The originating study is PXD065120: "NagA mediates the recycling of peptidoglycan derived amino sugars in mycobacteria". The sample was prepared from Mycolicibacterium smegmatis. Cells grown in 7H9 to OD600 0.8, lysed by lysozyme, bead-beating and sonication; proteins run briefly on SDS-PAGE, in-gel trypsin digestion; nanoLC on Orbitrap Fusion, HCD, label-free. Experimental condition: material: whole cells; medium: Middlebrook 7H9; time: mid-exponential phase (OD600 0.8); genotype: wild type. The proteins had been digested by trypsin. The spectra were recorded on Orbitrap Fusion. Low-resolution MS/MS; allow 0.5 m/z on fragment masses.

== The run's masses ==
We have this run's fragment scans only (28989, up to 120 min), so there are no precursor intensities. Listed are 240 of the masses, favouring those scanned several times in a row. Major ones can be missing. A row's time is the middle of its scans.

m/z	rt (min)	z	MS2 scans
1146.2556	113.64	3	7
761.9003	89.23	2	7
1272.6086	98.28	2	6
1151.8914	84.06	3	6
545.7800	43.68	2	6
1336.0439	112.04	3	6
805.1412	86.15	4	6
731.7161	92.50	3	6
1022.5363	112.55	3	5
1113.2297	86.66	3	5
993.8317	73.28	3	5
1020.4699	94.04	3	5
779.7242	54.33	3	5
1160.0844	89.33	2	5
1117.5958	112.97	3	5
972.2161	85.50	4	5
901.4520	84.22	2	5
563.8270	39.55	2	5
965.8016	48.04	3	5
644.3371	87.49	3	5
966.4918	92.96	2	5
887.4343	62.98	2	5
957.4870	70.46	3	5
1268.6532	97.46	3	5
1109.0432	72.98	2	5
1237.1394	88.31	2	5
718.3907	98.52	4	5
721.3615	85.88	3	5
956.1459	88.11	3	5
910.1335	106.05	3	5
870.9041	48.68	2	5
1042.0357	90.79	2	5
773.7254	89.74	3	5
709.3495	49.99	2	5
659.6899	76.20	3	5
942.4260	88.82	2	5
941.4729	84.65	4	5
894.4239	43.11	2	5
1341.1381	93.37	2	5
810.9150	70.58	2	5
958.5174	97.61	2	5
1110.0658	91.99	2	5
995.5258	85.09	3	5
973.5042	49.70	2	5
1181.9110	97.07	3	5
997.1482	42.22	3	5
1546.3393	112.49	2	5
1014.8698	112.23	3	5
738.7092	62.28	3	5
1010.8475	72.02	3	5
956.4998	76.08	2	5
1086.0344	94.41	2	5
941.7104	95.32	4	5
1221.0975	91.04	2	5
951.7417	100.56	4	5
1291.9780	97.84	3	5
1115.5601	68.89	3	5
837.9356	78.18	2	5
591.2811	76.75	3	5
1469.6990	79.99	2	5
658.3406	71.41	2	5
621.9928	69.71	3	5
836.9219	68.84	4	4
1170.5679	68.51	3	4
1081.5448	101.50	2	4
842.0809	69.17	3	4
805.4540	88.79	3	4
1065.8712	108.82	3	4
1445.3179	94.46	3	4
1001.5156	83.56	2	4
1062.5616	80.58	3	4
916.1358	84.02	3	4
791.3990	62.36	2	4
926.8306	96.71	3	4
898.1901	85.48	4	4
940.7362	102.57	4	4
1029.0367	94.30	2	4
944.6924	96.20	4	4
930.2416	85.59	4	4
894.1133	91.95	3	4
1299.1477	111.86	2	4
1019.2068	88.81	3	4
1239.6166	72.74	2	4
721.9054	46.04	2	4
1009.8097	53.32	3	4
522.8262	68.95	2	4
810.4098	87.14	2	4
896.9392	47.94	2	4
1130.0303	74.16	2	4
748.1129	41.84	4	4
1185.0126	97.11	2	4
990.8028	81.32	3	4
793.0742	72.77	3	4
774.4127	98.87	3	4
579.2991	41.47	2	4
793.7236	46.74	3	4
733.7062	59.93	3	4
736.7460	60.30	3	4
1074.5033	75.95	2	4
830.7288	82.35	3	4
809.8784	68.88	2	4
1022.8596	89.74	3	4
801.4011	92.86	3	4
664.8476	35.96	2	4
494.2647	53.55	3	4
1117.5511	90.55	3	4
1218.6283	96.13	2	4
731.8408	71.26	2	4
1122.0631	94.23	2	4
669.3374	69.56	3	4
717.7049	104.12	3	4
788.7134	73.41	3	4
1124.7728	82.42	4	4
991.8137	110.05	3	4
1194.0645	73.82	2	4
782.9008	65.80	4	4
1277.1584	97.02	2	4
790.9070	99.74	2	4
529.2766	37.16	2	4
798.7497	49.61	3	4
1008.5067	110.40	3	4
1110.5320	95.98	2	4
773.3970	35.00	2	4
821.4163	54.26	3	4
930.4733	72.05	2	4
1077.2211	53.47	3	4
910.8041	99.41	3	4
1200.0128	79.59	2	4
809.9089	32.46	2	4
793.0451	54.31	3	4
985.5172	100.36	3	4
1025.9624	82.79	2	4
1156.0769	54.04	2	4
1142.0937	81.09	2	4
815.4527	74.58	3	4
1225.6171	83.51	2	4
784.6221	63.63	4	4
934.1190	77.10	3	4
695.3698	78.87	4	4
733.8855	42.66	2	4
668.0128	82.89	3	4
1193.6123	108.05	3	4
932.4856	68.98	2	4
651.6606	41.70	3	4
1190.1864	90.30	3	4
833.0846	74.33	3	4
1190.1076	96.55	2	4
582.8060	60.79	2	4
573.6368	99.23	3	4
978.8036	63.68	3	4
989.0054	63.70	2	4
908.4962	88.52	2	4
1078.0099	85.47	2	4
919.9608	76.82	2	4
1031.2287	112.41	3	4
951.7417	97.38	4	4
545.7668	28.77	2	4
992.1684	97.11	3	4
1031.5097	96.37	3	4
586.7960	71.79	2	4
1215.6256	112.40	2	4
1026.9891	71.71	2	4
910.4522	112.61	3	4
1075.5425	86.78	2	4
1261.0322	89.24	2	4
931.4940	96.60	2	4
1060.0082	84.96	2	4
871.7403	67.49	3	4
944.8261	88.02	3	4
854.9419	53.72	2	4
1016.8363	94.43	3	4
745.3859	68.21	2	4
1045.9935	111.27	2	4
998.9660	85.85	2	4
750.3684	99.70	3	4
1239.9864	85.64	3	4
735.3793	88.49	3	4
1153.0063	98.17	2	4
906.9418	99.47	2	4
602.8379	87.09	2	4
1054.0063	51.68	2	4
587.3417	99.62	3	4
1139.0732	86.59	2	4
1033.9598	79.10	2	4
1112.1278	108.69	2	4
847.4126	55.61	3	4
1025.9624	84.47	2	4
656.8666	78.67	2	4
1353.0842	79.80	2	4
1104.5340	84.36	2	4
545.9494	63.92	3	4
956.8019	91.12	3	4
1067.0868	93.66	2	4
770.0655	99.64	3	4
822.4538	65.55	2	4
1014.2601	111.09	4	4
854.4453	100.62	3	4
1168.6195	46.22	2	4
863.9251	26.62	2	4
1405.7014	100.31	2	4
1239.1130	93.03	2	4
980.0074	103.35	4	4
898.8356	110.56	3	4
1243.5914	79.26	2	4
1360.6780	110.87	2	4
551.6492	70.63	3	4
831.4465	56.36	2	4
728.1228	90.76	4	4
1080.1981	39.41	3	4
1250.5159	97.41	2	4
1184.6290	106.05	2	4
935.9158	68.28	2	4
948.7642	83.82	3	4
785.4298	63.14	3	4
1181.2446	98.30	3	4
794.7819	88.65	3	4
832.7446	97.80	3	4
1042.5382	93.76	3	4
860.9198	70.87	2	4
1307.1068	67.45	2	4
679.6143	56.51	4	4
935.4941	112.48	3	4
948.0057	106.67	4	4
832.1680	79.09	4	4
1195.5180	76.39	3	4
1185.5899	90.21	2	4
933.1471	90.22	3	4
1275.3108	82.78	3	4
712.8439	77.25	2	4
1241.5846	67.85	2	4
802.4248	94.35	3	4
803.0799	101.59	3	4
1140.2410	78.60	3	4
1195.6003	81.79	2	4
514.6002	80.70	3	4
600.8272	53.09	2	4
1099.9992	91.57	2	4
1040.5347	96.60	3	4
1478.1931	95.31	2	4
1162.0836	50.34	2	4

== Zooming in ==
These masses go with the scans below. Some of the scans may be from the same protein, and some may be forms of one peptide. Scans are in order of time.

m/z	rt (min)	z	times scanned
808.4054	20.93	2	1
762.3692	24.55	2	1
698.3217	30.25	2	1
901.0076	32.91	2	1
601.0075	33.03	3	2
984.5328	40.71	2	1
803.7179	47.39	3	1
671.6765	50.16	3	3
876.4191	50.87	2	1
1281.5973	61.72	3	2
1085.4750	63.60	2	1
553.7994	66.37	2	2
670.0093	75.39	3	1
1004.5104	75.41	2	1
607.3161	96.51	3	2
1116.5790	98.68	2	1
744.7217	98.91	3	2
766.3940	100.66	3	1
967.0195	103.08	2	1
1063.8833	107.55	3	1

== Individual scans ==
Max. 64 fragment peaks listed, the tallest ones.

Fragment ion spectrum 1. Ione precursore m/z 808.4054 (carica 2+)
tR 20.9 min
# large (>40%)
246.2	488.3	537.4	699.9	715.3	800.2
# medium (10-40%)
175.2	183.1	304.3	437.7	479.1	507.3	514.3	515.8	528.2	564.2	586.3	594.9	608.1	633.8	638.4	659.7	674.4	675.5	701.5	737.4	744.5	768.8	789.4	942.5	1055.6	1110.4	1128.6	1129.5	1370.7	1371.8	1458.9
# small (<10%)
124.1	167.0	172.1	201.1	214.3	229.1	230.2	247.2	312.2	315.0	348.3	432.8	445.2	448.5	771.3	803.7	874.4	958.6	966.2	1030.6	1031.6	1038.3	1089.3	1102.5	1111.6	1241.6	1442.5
Proposed peptide: KAVEDQRDADLEAR (99%)
Peak labels:
699.9: y12-H2O²⁺
246.2: y2
537.4: y9²⁺
488.3: y4
1370.7: b12
1128.6: b10
789.4: y7
674.4: y6
175.2: y1
942.5: b8
586.3: y5-NH3
744.5: y13²⁺
594.9: y10²⁺
1129.5: b10 iso1
1371.8: b12 iso1
507.3: b9²⁺
183.1: b2-NH3
675.5: y6 iso1
1055.6: y9-H2O
771.3: y7-H2O
1241.6: b11
172.1: a2
229.1: y2-NH3

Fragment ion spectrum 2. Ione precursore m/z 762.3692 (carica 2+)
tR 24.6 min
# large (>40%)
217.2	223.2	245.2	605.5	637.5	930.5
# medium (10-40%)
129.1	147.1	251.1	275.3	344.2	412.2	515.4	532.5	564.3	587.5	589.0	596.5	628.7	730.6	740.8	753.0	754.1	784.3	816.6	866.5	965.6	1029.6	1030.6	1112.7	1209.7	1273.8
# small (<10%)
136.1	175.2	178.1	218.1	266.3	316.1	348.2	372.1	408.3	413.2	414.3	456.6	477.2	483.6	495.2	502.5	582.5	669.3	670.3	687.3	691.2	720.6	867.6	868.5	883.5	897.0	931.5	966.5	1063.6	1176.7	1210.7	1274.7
Proposed peptide: SYPFVNEQM(+15.99)HKK (99%)
Peak labels:
637.5: y10²⁺
223.2: a2
930.5: y7
965.6: b8
1029.6: y8
515.4: y8²⁺
589.0: y9²⁺
1112.7: b9
1273.8: y10
1030.6: y8 iso1
412.2: y3
251.1: b2
147.1: y1
275.3: y2
129.1: y1-H2O
816.6: y6
1176.7: y9
136.1: imm Y
670.3: y5-NH3
477.2: b4-H2O
1274.7: y10 iso1
687.3: y5
669.3: y5-H2O
348.2: b3
495.2: b4
691.2: b6-NH3
931.5: y7 iso1
966.5: b8 iso1

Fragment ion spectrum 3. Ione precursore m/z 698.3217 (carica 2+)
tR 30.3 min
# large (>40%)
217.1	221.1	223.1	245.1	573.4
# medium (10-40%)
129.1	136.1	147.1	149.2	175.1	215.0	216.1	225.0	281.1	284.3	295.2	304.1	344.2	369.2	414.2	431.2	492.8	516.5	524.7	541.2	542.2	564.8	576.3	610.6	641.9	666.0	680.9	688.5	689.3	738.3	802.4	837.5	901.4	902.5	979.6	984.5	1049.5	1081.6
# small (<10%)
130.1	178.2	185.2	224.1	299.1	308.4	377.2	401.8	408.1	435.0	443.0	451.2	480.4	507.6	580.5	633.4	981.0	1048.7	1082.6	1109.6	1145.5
Relative to scan 2, this peptide measures about 128.10 Da lighter. The peaks in common include scan 2's y1. Shifted by that mass: scan 2's b8 to 837.5 (b7 here), y3 to 284.3 (y2 here), y6 to 688.5 (y5 here), y7 to 802.4 (y6 here), y8 to 901.4 (y7 here).
Proposed peptide: SYPFVNEQM(+15.99)HK (99%)
Peak labels:
223.1: a2
573.4: y9²⁺
129.1: y1-H2O
802.4: y6
541.2: y4-H2O
901.4: y7
136.1: imm Y
837.5: b7
147.1: y1
689.3: parent-H2O²⁺
431.2: y3
688.5: y5
902.5: y7 iso1
284.3: y2
414.2: y3-NH3
576.3: b5-H2O
1145.5: y9
401.8: y6²⁺
451.2: y7²⁺
1048.7: y8

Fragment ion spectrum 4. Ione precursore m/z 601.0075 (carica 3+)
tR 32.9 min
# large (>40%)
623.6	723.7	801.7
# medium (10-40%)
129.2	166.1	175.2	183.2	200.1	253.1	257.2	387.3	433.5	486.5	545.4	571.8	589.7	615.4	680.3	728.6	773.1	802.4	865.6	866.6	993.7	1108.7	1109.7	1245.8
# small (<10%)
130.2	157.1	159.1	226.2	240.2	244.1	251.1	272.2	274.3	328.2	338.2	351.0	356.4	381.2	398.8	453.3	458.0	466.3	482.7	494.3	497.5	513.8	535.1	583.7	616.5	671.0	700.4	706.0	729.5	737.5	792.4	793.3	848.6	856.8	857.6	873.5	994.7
Proposed peptide: AQGVSIHDKHIEVIVR (99%)
Peak labels:
801.7: y14²⁺
623.6: y10²⁺
723.7: y12²⁺
865.6: y7
615.4: y5
200.1: b2
183.2: b2-NH3
257.2: b3
728.6: y6
993.7: y8
486.5: y4
1108.7: y9
175.2: y1
866.6: y7 iso1
680.3: y11²⁺
1245.8: y10
773.1: y13²⁺
1109.7: y9 iso1
387.3: y3
994.7: y8 iso1
616.5: y5 iso1
497.5: y8²⁺
729.5: y6 iso1
535.1: y14³⁺
338.2: b4-H2O
240.2: b3-NH3
482.7: y12³⁺
356.4: b4
157.1: y1-H2O
848.6: y7-NH3
671.0: y11-H2O²⁺
328.2: a4
274.3: y2

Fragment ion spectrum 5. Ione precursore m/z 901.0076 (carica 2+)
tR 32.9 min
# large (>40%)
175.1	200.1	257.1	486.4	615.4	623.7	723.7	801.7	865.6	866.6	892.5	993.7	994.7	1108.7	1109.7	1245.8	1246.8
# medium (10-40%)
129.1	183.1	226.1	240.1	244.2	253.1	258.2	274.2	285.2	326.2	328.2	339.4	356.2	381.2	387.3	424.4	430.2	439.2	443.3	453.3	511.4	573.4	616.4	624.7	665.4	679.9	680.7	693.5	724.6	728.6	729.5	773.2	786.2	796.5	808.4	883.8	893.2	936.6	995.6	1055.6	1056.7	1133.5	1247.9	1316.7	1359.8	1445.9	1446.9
The same neutral mass as scan 4, at another charge and at about the same time. The peaks in common include that scan's y8, y9, y10, y10²⁺, y11²⁺, y12²⁺, y13²⁺ and y14²⁺.
Proposed peptide: AQGVSIHDKHIEVIVR (99%)
Peak labels:
623.7: y10²⁺
1245.8: y10
257.1: b3
1246.8: y10 iso1
993.7: y8
865.6: y7
175.1: y1
801.7: y14²⁺
1108.7: y9
723.7: y12²⁺
1109.7: y9 iso1
994.7: y8 iso1
200.1: b2
892.5: parent-H2O²⁺
866.6: y7 iso1
486.4: y4
615.4: y5
728.6: y6
679.9: y11²⁺
183.1: b2-NH3
808.4: b8
693.5: b7
665.4: a7
387.3: y3
773.2: y13²⁺
443.3: b5
356.2: b4
240.1: b3-NH3
274.2: y2
616.4: y5 iso1
729.5: y6 iso1
1055.6: b10-H2O
1445.9: y12
936.6: b9

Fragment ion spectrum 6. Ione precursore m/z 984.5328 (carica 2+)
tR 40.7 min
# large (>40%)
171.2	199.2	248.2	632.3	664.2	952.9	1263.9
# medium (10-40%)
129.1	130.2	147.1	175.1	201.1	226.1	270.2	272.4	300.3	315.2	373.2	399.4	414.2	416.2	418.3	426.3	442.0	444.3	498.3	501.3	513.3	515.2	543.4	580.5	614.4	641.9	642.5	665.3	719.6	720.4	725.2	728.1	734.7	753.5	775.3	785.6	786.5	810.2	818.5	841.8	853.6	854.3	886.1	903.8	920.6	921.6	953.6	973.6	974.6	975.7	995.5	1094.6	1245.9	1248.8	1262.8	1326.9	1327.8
Proposed peptide: VVAEGGEPAAGRPVLM(+15.99)GITK (99%)
Peak labels:
171.2: a2
199.2: b2
664.2: y13²⁺
248.2: y2
920.6: b11-H2O
785.6: y16²⁺
129.1: y1-H2O
1326.9: y13
1327.8: y13 iso1
614.4: a7
270.2: b3
147.1: y1
1094.6: b12
418.3: y4
810.2: b9
642.5: b7
399.4: b4
513.3: b6

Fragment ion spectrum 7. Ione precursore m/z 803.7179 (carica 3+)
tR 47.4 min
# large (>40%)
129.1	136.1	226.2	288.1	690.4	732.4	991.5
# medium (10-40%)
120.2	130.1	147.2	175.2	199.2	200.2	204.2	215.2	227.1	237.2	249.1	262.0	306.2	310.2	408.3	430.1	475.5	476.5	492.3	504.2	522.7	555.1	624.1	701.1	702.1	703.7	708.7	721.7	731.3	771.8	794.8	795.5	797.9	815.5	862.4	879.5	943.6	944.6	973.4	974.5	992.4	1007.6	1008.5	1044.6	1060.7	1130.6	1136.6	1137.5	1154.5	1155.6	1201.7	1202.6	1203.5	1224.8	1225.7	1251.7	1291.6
Proposed peptide: ELQDRYGEYFTGAM(+15.99)GAESIKK (90%)
Peak labels:
129.1: y1-H2O
136.1: imm Y
732.4: y7
991.5: b8
1007.6: y10
1154.5: b9
215.2: a2
1155.6: b9 iso1
147.2: y1
120.2: imm F
555.1: y11²⁺
973.4: b8-H2O
1008.5: y10 iso1
862.4: b7
1137.5: b9-NH3
475.5: y4
1136.6: b9-H2O
702.1: b11²⁺
797.9: parent-H2O³⁺
504.2: y10²⁺
879.5: y8

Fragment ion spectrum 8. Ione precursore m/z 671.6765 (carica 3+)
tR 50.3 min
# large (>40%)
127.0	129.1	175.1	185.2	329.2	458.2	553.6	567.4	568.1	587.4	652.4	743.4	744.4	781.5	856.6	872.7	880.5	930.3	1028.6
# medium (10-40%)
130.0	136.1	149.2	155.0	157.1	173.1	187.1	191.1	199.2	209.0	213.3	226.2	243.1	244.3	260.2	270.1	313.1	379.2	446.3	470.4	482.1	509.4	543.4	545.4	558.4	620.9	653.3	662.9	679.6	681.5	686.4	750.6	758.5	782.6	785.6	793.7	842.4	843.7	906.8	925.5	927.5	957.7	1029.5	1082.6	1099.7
Proposed peptide: GPDGTLIRDAHVETSAFAR (99%)
Peak labels:
930.3: y17²⁺
781.5: y7
872.7: y16²⁺
567.4: b11²⁺
880.5: y8
652.4: y6
175.1: y1
793.7: y14²⁺
270.1: b3
509.4: y9²⁺
782.6: y7 iso1
681.5: b13²⁺
157.1: y1-H2O
925.5: b9
446.3: y4-H2O

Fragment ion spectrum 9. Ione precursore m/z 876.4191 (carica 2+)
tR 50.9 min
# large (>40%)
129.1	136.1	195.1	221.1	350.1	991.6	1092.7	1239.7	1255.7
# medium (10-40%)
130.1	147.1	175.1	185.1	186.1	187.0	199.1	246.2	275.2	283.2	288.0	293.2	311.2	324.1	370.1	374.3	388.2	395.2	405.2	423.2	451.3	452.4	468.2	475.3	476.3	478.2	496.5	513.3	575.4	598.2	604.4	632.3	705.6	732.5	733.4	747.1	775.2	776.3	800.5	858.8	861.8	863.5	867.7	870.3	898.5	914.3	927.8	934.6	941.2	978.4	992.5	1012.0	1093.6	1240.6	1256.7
Relative to scan 7, the neutral mass is about 657.31 Da lighter. Recurring here: scan 7's y1, y4 and y7.
Proposed peptide: YGEYFTGAMGAESIKK (99%)
Peak labels:
350.1: b3
1092.7: y11
991.6: y10
221.1: b2
1239.7: y12
129.1: y1-H2O
863.5: y8
732.5: y7
992.5: y10 iso1
934.6: y9
867.7: parent-H2O²⁺
1093.6: y11 iso1
275.2: y2
475.3: y4
147.1: y1
496.5: y10²⁺
513.3: b4
1240.6: y12 iso1
388.2: y3
733.4: y7 iso1
604.4: y5
632.3: a5

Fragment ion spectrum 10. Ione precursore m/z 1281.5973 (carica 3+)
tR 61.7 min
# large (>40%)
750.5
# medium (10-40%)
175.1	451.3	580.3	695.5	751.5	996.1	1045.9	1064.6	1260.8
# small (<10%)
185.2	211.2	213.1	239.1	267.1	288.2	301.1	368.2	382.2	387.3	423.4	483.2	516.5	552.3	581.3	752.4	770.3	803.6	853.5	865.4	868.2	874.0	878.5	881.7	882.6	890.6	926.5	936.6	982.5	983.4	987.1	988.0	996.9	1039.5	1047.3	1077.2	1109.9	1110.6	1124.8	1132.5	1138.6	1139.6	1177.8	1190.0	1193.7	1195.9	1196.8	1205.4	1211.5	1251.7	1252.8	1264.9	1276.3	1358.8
Proposed peptide: VITHEDGTEGVLSDGDHVEVGDQLM(+15.99)EGAADPHEVLR (99%)
Peak labels:
750.5: y6
751.5: y6 iso1
1045.9: b20²⁺
695.5: b6
175.1: y1
580.3: b5
996.1: b19²⁺
1064.6: y10
451.3: b4
1195.9: y22²⁺ or b23²⁺
185.2: a2
423.4: a4
1039.5: b10
982.5: b9
1138.6: b11
387.3: y3
213.1: b2
865.4: y7
1193.7: y11
1251.7: b12
853.5: b8
936.6: y8
581.3: b5 iso1
516.5: y4
983.4: b9 iso1
288.2: y2

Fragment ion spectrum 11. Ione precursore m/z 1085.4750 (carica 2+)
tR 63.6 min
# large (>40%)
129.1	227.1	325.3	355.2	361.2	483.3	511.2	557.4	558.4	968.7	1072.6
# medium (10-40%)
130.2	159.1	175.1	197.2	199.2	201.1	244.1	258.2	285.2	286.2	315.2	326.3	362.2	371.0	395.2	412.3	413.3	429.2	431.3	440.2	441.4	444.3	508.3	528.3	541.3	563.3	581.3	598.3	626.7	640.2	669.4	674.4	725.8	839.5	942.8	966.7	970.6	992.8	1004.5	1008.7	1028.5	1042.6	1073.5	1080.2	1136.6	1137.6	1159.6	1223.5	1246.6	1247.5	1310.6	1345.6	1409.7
Proposed peptide: DAPEQGVYSSPAEAIM(+15.99)AM(+15.99)DR (90%)
Peak labels:
968.7: y8
175.1: y1
1136.6: y10
669.4: a7
598.3: b6
1310.6: y12
395.2: b4-H2O
839.5: y7
508.3: y4
159.1: a2
1223.5: y11
992.8: y18²⁺
541.3: b5
581.3: b6-NH3
1137.6: y10 iso1

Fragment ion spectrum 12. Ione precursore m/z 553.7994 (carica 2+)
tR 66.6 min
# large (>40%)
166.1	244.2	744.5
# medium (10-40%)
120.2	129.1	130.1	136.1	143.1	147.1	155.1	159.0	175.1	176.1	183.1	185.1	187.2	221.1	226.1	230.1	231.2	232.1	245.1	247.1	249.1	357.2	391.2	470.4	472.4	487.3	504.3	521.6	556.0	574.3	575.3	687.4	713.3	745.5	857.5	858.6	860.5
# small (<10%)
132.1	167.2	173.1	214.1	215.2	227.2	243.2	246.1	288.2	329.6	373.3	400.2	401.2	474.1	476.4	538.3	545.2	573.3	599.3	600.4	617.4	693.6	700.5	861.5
Proposed peptide: VM(+15.99)FNELLPK (99%)
Peak labels:
244.2: y2
357.2: y3
860.5: y7
504.3: y8²⁺
247.1: b2
129.1: y1-H2O
120.2: imm F
226.1: y2-H2O
147.1: y1
713.3: y6
470.4: y4
861.5: y7 iso1
599.3: y5

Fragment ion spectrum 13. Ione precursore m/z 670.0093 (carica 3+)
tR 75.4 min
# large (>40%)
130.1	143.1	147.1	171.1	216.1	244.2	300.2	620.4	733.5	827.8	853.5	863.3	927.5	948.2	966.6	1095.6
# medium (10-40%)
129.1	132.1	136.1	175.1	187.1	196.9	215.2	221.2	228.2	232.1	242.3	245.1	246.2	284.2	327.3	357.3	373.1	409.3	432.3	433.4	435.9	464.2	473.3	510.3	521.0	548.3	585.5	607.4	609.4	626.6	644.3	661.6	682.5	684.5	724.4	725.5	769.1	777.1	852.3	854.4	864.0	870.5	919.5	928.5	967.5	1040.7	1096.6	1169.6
Proposed peptide: IGLATADDIRNWSYGEVK (99%)
Peak labels:
827.8: y14²⁺
171.1: b2
948.2: y17²⁺
143.1: a2
147.1: y1
863.3: y15²⁺
130.1: y1-NH3
284.2: b3
870.5: b9
246.2: y2
129.1: y1-H2O
435.9: b9²⁺
136.1: imm Y
777.1: y13²⁺
919.5: y16²⁺
228.2: y2-H2O
327.3: a4
432.3: y4
682.5: y6

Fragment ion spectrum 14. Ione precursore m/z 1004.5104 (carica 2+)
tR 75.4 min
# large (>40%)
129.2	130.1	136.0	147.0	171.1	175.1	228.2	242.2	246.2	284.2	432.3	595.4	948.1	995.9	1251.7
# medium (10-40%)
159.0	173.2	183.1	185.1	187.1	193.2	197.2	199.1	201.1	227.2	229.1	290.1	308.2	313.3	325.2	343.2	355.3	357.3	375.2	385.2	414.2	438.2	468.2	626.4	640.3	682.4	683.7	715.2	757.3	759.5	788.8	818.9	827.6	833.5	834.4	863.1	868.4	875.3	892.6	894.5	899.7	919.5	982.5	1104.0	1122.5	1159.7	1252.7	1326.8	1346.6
The same neutral mass as scan 13, at another charge and at about the same time. The peaks in common include scan 13's y1, y2, y4, y6, y14²⁺, y15²⁺, y16²⁺ and y17²⁺.
Proposed peptide: IGLATADDIRNWSYGEVK (99%)
Peak labels:
284.2: b3
432.3: y4
246.2: y2
129.2: y1-H2O
1251.7: y10
147.0: y1
995.9: parent-H2O²⁺
136.0: imm Y
171.1: b2
948.1: y17²⁺
595.4: y5
228.2: y2-H2O
827.6: y14²⁺
355.3: b4
375.2: y3
868.4: y7
159.0: imm W
863.1: y15²⁺
982.5: y8
919.5: y16²⁺
682.4: y6
1326.8: b12
626.4: y10²⁺
438.2: b5-H2O
1122.5: b11-H2O
414.2: y4-H2O
1252.7: y10 iso1
757.3: b8

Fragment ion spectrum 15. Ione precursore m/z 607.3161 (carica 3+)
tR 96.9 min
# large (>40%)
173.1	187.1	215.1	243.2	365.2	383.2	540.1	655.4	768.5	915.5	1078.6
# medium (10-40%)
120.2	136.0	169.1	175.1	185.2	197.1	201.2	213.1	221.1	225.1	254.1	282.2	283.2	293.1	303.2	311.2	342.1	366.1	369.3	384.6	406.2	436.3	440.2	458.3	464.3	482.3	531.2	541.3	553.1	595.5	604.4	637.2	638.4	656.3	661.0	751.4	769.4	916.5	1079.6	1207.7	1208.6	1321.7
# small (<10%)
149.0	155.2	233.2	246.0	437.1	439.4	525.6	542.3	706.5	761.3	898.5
Proposed peptide: EGLTVLEYFINTHGAR (99%)
Peak labels:
655.4: y6
768.5: y7
915.5: y8
383.2: b4-H2O
540.1: y9²⁺
1078.6: y9
187.1: b2
1079.6: y9 iso1
440.2: y4
303.2: y3
136.0: imm Y
604.4: y10²⁺
541.3: y5
458.3: y8²⁺
769.4: y7 iso1
656.3: y6 iso1
201.2: b4²⁺
916.5: y8 iso1
1207.7: y10
1208.6: y10 iso1
638.4: y6-NH3
282.2: b3-H2O
661.0: y11²⁺
169.1: b2-H2O
175.1: y1
120.2: imm F
482.3: b5-H2O
751.4: y7-NH3
542.3: y5 iso1
898.5: y8-NH3
761.3: y13²⁺

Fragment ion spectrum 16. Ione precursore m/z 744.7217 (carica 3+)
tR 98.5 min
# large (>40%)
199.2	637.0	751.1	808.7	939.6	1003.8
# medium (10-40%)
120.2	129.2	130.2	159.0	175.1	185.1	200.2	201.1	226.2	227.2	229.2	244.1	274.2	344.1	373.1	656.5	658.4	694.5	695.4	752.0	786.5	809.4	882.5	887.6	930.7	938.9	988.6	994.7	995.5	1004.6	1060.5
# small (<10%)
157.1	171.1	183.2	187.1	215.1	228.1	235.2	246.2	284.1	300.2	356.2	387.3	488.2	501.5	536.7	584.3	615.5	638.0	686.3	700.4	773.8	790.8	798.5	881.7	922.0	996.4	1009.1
Proposed peptide: LIENFDIDAEAESLREVIR (99%)
Peak labels:
1003.8: y17²⁺
199.2: a2
637.0: y11²⁺
808.7: y14²⁺
751.1: y13²⁺
694.5: y12²⁺
227.2: b2
175.1: y1
938.9: y16²⁺
120.2: imm F
356.2: b3
157.1: y1-H2O
501.5: y8²⁺
387.3: y3

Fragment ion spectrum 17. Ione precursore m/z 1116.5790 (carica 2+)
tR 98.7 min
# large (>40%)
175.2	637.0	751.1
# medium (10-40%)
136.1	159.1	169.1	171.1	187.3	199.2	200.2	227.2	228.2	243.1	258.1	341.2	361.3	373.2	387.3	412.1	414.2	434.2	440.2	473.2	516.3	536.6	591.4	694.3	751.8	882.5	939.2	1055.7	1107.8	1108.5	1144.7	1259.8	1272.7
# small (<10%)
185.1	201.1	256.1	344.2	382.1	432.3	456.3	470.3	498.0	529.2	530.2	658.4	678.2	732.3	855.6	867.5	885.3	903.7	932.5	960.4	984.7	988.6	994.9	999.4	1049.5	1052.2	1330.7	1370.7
Same neutral mass as scan 16, at another charge and at about the same time. The peaks in common include that scan's b2, y1, y3, y11²⁺, y13²⁺ and y16²⁺.
Proposed peptide: LIENFDIDAEAESLREVIR (99%)
Peak labels:
637.0: y11²⁺
751.1: y13²⁺
175.2: y1
939.2: y16²⁺
1107.8: parent-H2O²⁺
199.2: a2
387.3: y3
516.3: y4
227.2: b2
1272.7: y11
932.5: a8
732.3: b6
960.4: b8
470.3: b4
1370.7: y12-NH3

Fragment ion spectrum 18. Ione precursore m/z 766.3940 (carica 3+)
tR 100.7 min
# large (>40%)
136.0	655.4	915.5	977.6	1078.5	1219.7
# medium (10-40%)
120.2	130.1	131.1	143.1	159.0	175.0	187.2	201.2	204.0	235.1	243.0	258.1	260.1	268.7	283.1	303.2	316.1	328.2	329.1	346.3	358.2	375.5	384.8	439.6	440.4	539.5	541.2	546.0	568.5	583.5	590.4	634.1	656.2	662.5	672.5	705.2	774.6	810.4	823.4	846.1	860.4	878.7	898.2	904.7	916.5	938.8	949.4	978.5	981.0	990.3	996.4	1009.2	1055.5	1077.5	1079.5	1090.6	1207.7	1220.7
Compared with scan 15, this peptide measures about 477.23 Da heavier. The peaks in common include that scan's y3, y5, y6, y8, y9 and y10. Shifted by that mass, divided by the ion's charge: that scan's b4²⁺ to 439.6 (b8²⁺ here).
Proposed peptide: SSFREGLTVLEYFINTHGAR (99%)
Peak labels:
655.4: y6
136.0: imm Y
977.6: b9
915.5: y8
1078.5: y9
1219.7: b11
878.7: b8 or b15²⁺
916.5: y8 iso1
303.2: y3
439.6: b8²⁺
656.2: y6 iso1
541.2: y5
384.8: y7²⁺
175.0: b2 or y1
978.5: b9 iso1
860.4: b8-H2O
590.4: b5-NH3
1207.7: y10
846.1: y15²⁺
546.0: b10²⁺
1079.5: y9 iso1
1090.6: b10
120.2: imm F
328.2: y6²⁺
1220.7: b11 iso1

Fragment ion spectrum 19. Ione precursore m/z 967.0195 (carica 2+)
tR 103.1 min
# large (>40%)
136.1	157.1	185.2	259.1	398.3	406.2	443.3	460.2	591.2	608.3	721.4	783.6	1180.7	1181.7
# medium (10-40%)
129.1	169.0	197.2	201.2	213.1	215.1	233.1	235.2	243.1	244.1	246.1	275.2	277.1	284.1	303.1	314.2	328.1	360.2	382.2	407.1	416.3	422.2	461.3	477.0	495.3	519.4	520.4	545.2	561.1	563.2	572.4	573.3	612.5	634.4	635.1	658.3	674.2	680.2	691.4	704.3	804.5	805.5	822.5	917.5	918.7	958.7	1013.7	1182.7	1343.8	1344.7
Proposed peptide: ALEEFYPADNPIITIVK (99%)
Peak labels:
1180.7: y11
1181.7: y11 iso1
185.2: b2
157.1: a2
591.2: y11²⁺
460.2: y4
783.6: y7
443.3: b4
136.1: imm Y
314.2: b3
129.1: y1-H2O
1343.8: y12
572.4: b5-H2O
1344.7: y12 iso1
246.1: y2

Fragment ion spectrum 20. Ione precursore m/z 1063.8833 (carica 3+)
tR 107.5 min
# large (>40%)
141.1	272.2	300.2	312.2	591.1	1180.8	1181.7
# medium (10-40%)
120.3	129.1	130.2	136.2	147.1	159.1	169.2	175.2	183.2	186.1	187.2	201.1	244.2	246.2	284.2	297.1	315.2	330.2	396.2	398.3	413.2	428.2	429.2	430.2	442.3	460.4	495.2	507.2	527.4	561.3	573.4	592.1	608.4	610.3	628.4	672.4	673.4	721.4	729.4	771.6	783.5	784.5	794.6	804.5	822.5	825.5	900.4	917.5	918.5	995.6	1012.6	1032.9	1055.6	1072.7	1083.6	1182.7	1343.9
Relative to scan 19, the neutral mass is about 1256.60 Da heavier. Recurring here: that scan's y2, y4, y7, y11, y11²⁺ and y12.
Proposed peptide: IWQDATEEVGKALEEFYPADNPIITIVK (90%)
Peak labels:
1180.8: y11
591.1: y11²⁺
1181.7: y11 iso1
300.2: b2
272.2: a2
136.2: imm Y
783.5: y7
159.1: imm W
460.4: y4
129.1: y1-H2O
721.4: b13²⁺
428.2: b3
672.4: y12²⁺
147.1: y1
246.2: y2
784.5: y7 iso1
1083.6: y10
995.6: y9-NH3
1012.6: y9
573.4: y5
442.3: y4-H2O
1343.9: y12

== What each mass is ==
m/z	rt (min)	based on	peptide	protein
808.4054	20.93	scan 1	KAVEDQRDADLEAR	rpoC
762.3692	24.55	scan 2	SYPFVNEQM(+15.99)HKK	rpoC
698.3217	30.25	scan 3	SYPFVNEQM(+15.99)HK	rpoC
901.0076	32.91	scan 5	AQGVSIHDKHIEVIVR	rpoC
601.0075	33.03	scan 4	AQGVSIHDKHIEVIVR	rpoC
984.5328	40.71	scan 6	VVAEGGEPAAGRPVLM(+15.99)GITK	rpoC
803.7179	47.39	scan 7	ELQDRYGEYFTGAM(+15.99)GAESIKK	rpoC
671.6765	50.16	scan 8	GPDGTLIRDAHVETSAFAR	rpoC
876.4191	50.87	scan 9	YGEYFTGAMGAESIKK	rpoC
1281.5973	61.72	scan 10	VITHEDGTEGVLSDGDHVEVGDQLM(+15.99)EGAADPHEVLR	rpoC
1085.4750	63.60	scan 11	DAPEQGVYSSPAEAIM(+15.99)AM(+15.99)DR	rpoC
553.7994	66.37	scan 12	VM(+15.99)FNELLPK	rpoC
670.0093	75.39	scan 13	IGLATADDIRNWSYGEVK	rpoC
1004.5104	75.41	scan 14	IGLATADDIRNWSYGEVK	rpoC
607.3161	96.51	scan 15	EGLTVLEYFINTHGAR	rpoC
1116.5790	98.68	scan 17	LIENFDIDAEAESLREVIR	rpoC
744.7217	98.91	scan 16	LIENFDIDAEAESLREVIR	rpoC
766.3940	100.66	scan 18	SSFREGLTVLEYFINTHGAR	rpoC
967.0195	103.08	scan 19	ALEEFYPADNPIITIVK	rpoC
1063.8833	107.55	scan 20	IWQDATEEVGKALEEFYPADNPIITIVK	rpoC

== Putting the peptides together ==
- Scans 1, 2, 3, 4, 5, 6, 7, 8, 9, 10, 11, 12, 13, 14, 15, 16, 17, 18, 19 and 20: 17 peptides of DNA-directed RNA polymerase subunit beta' (rpoC, A0QS66). These scans cover residues 12-29, 160-173, 243-282, 605-624, 670-690, 776-803, 837-856, 904-922, 1089-1124, 1145-1160 and 1194-1213 of its 1317 residues.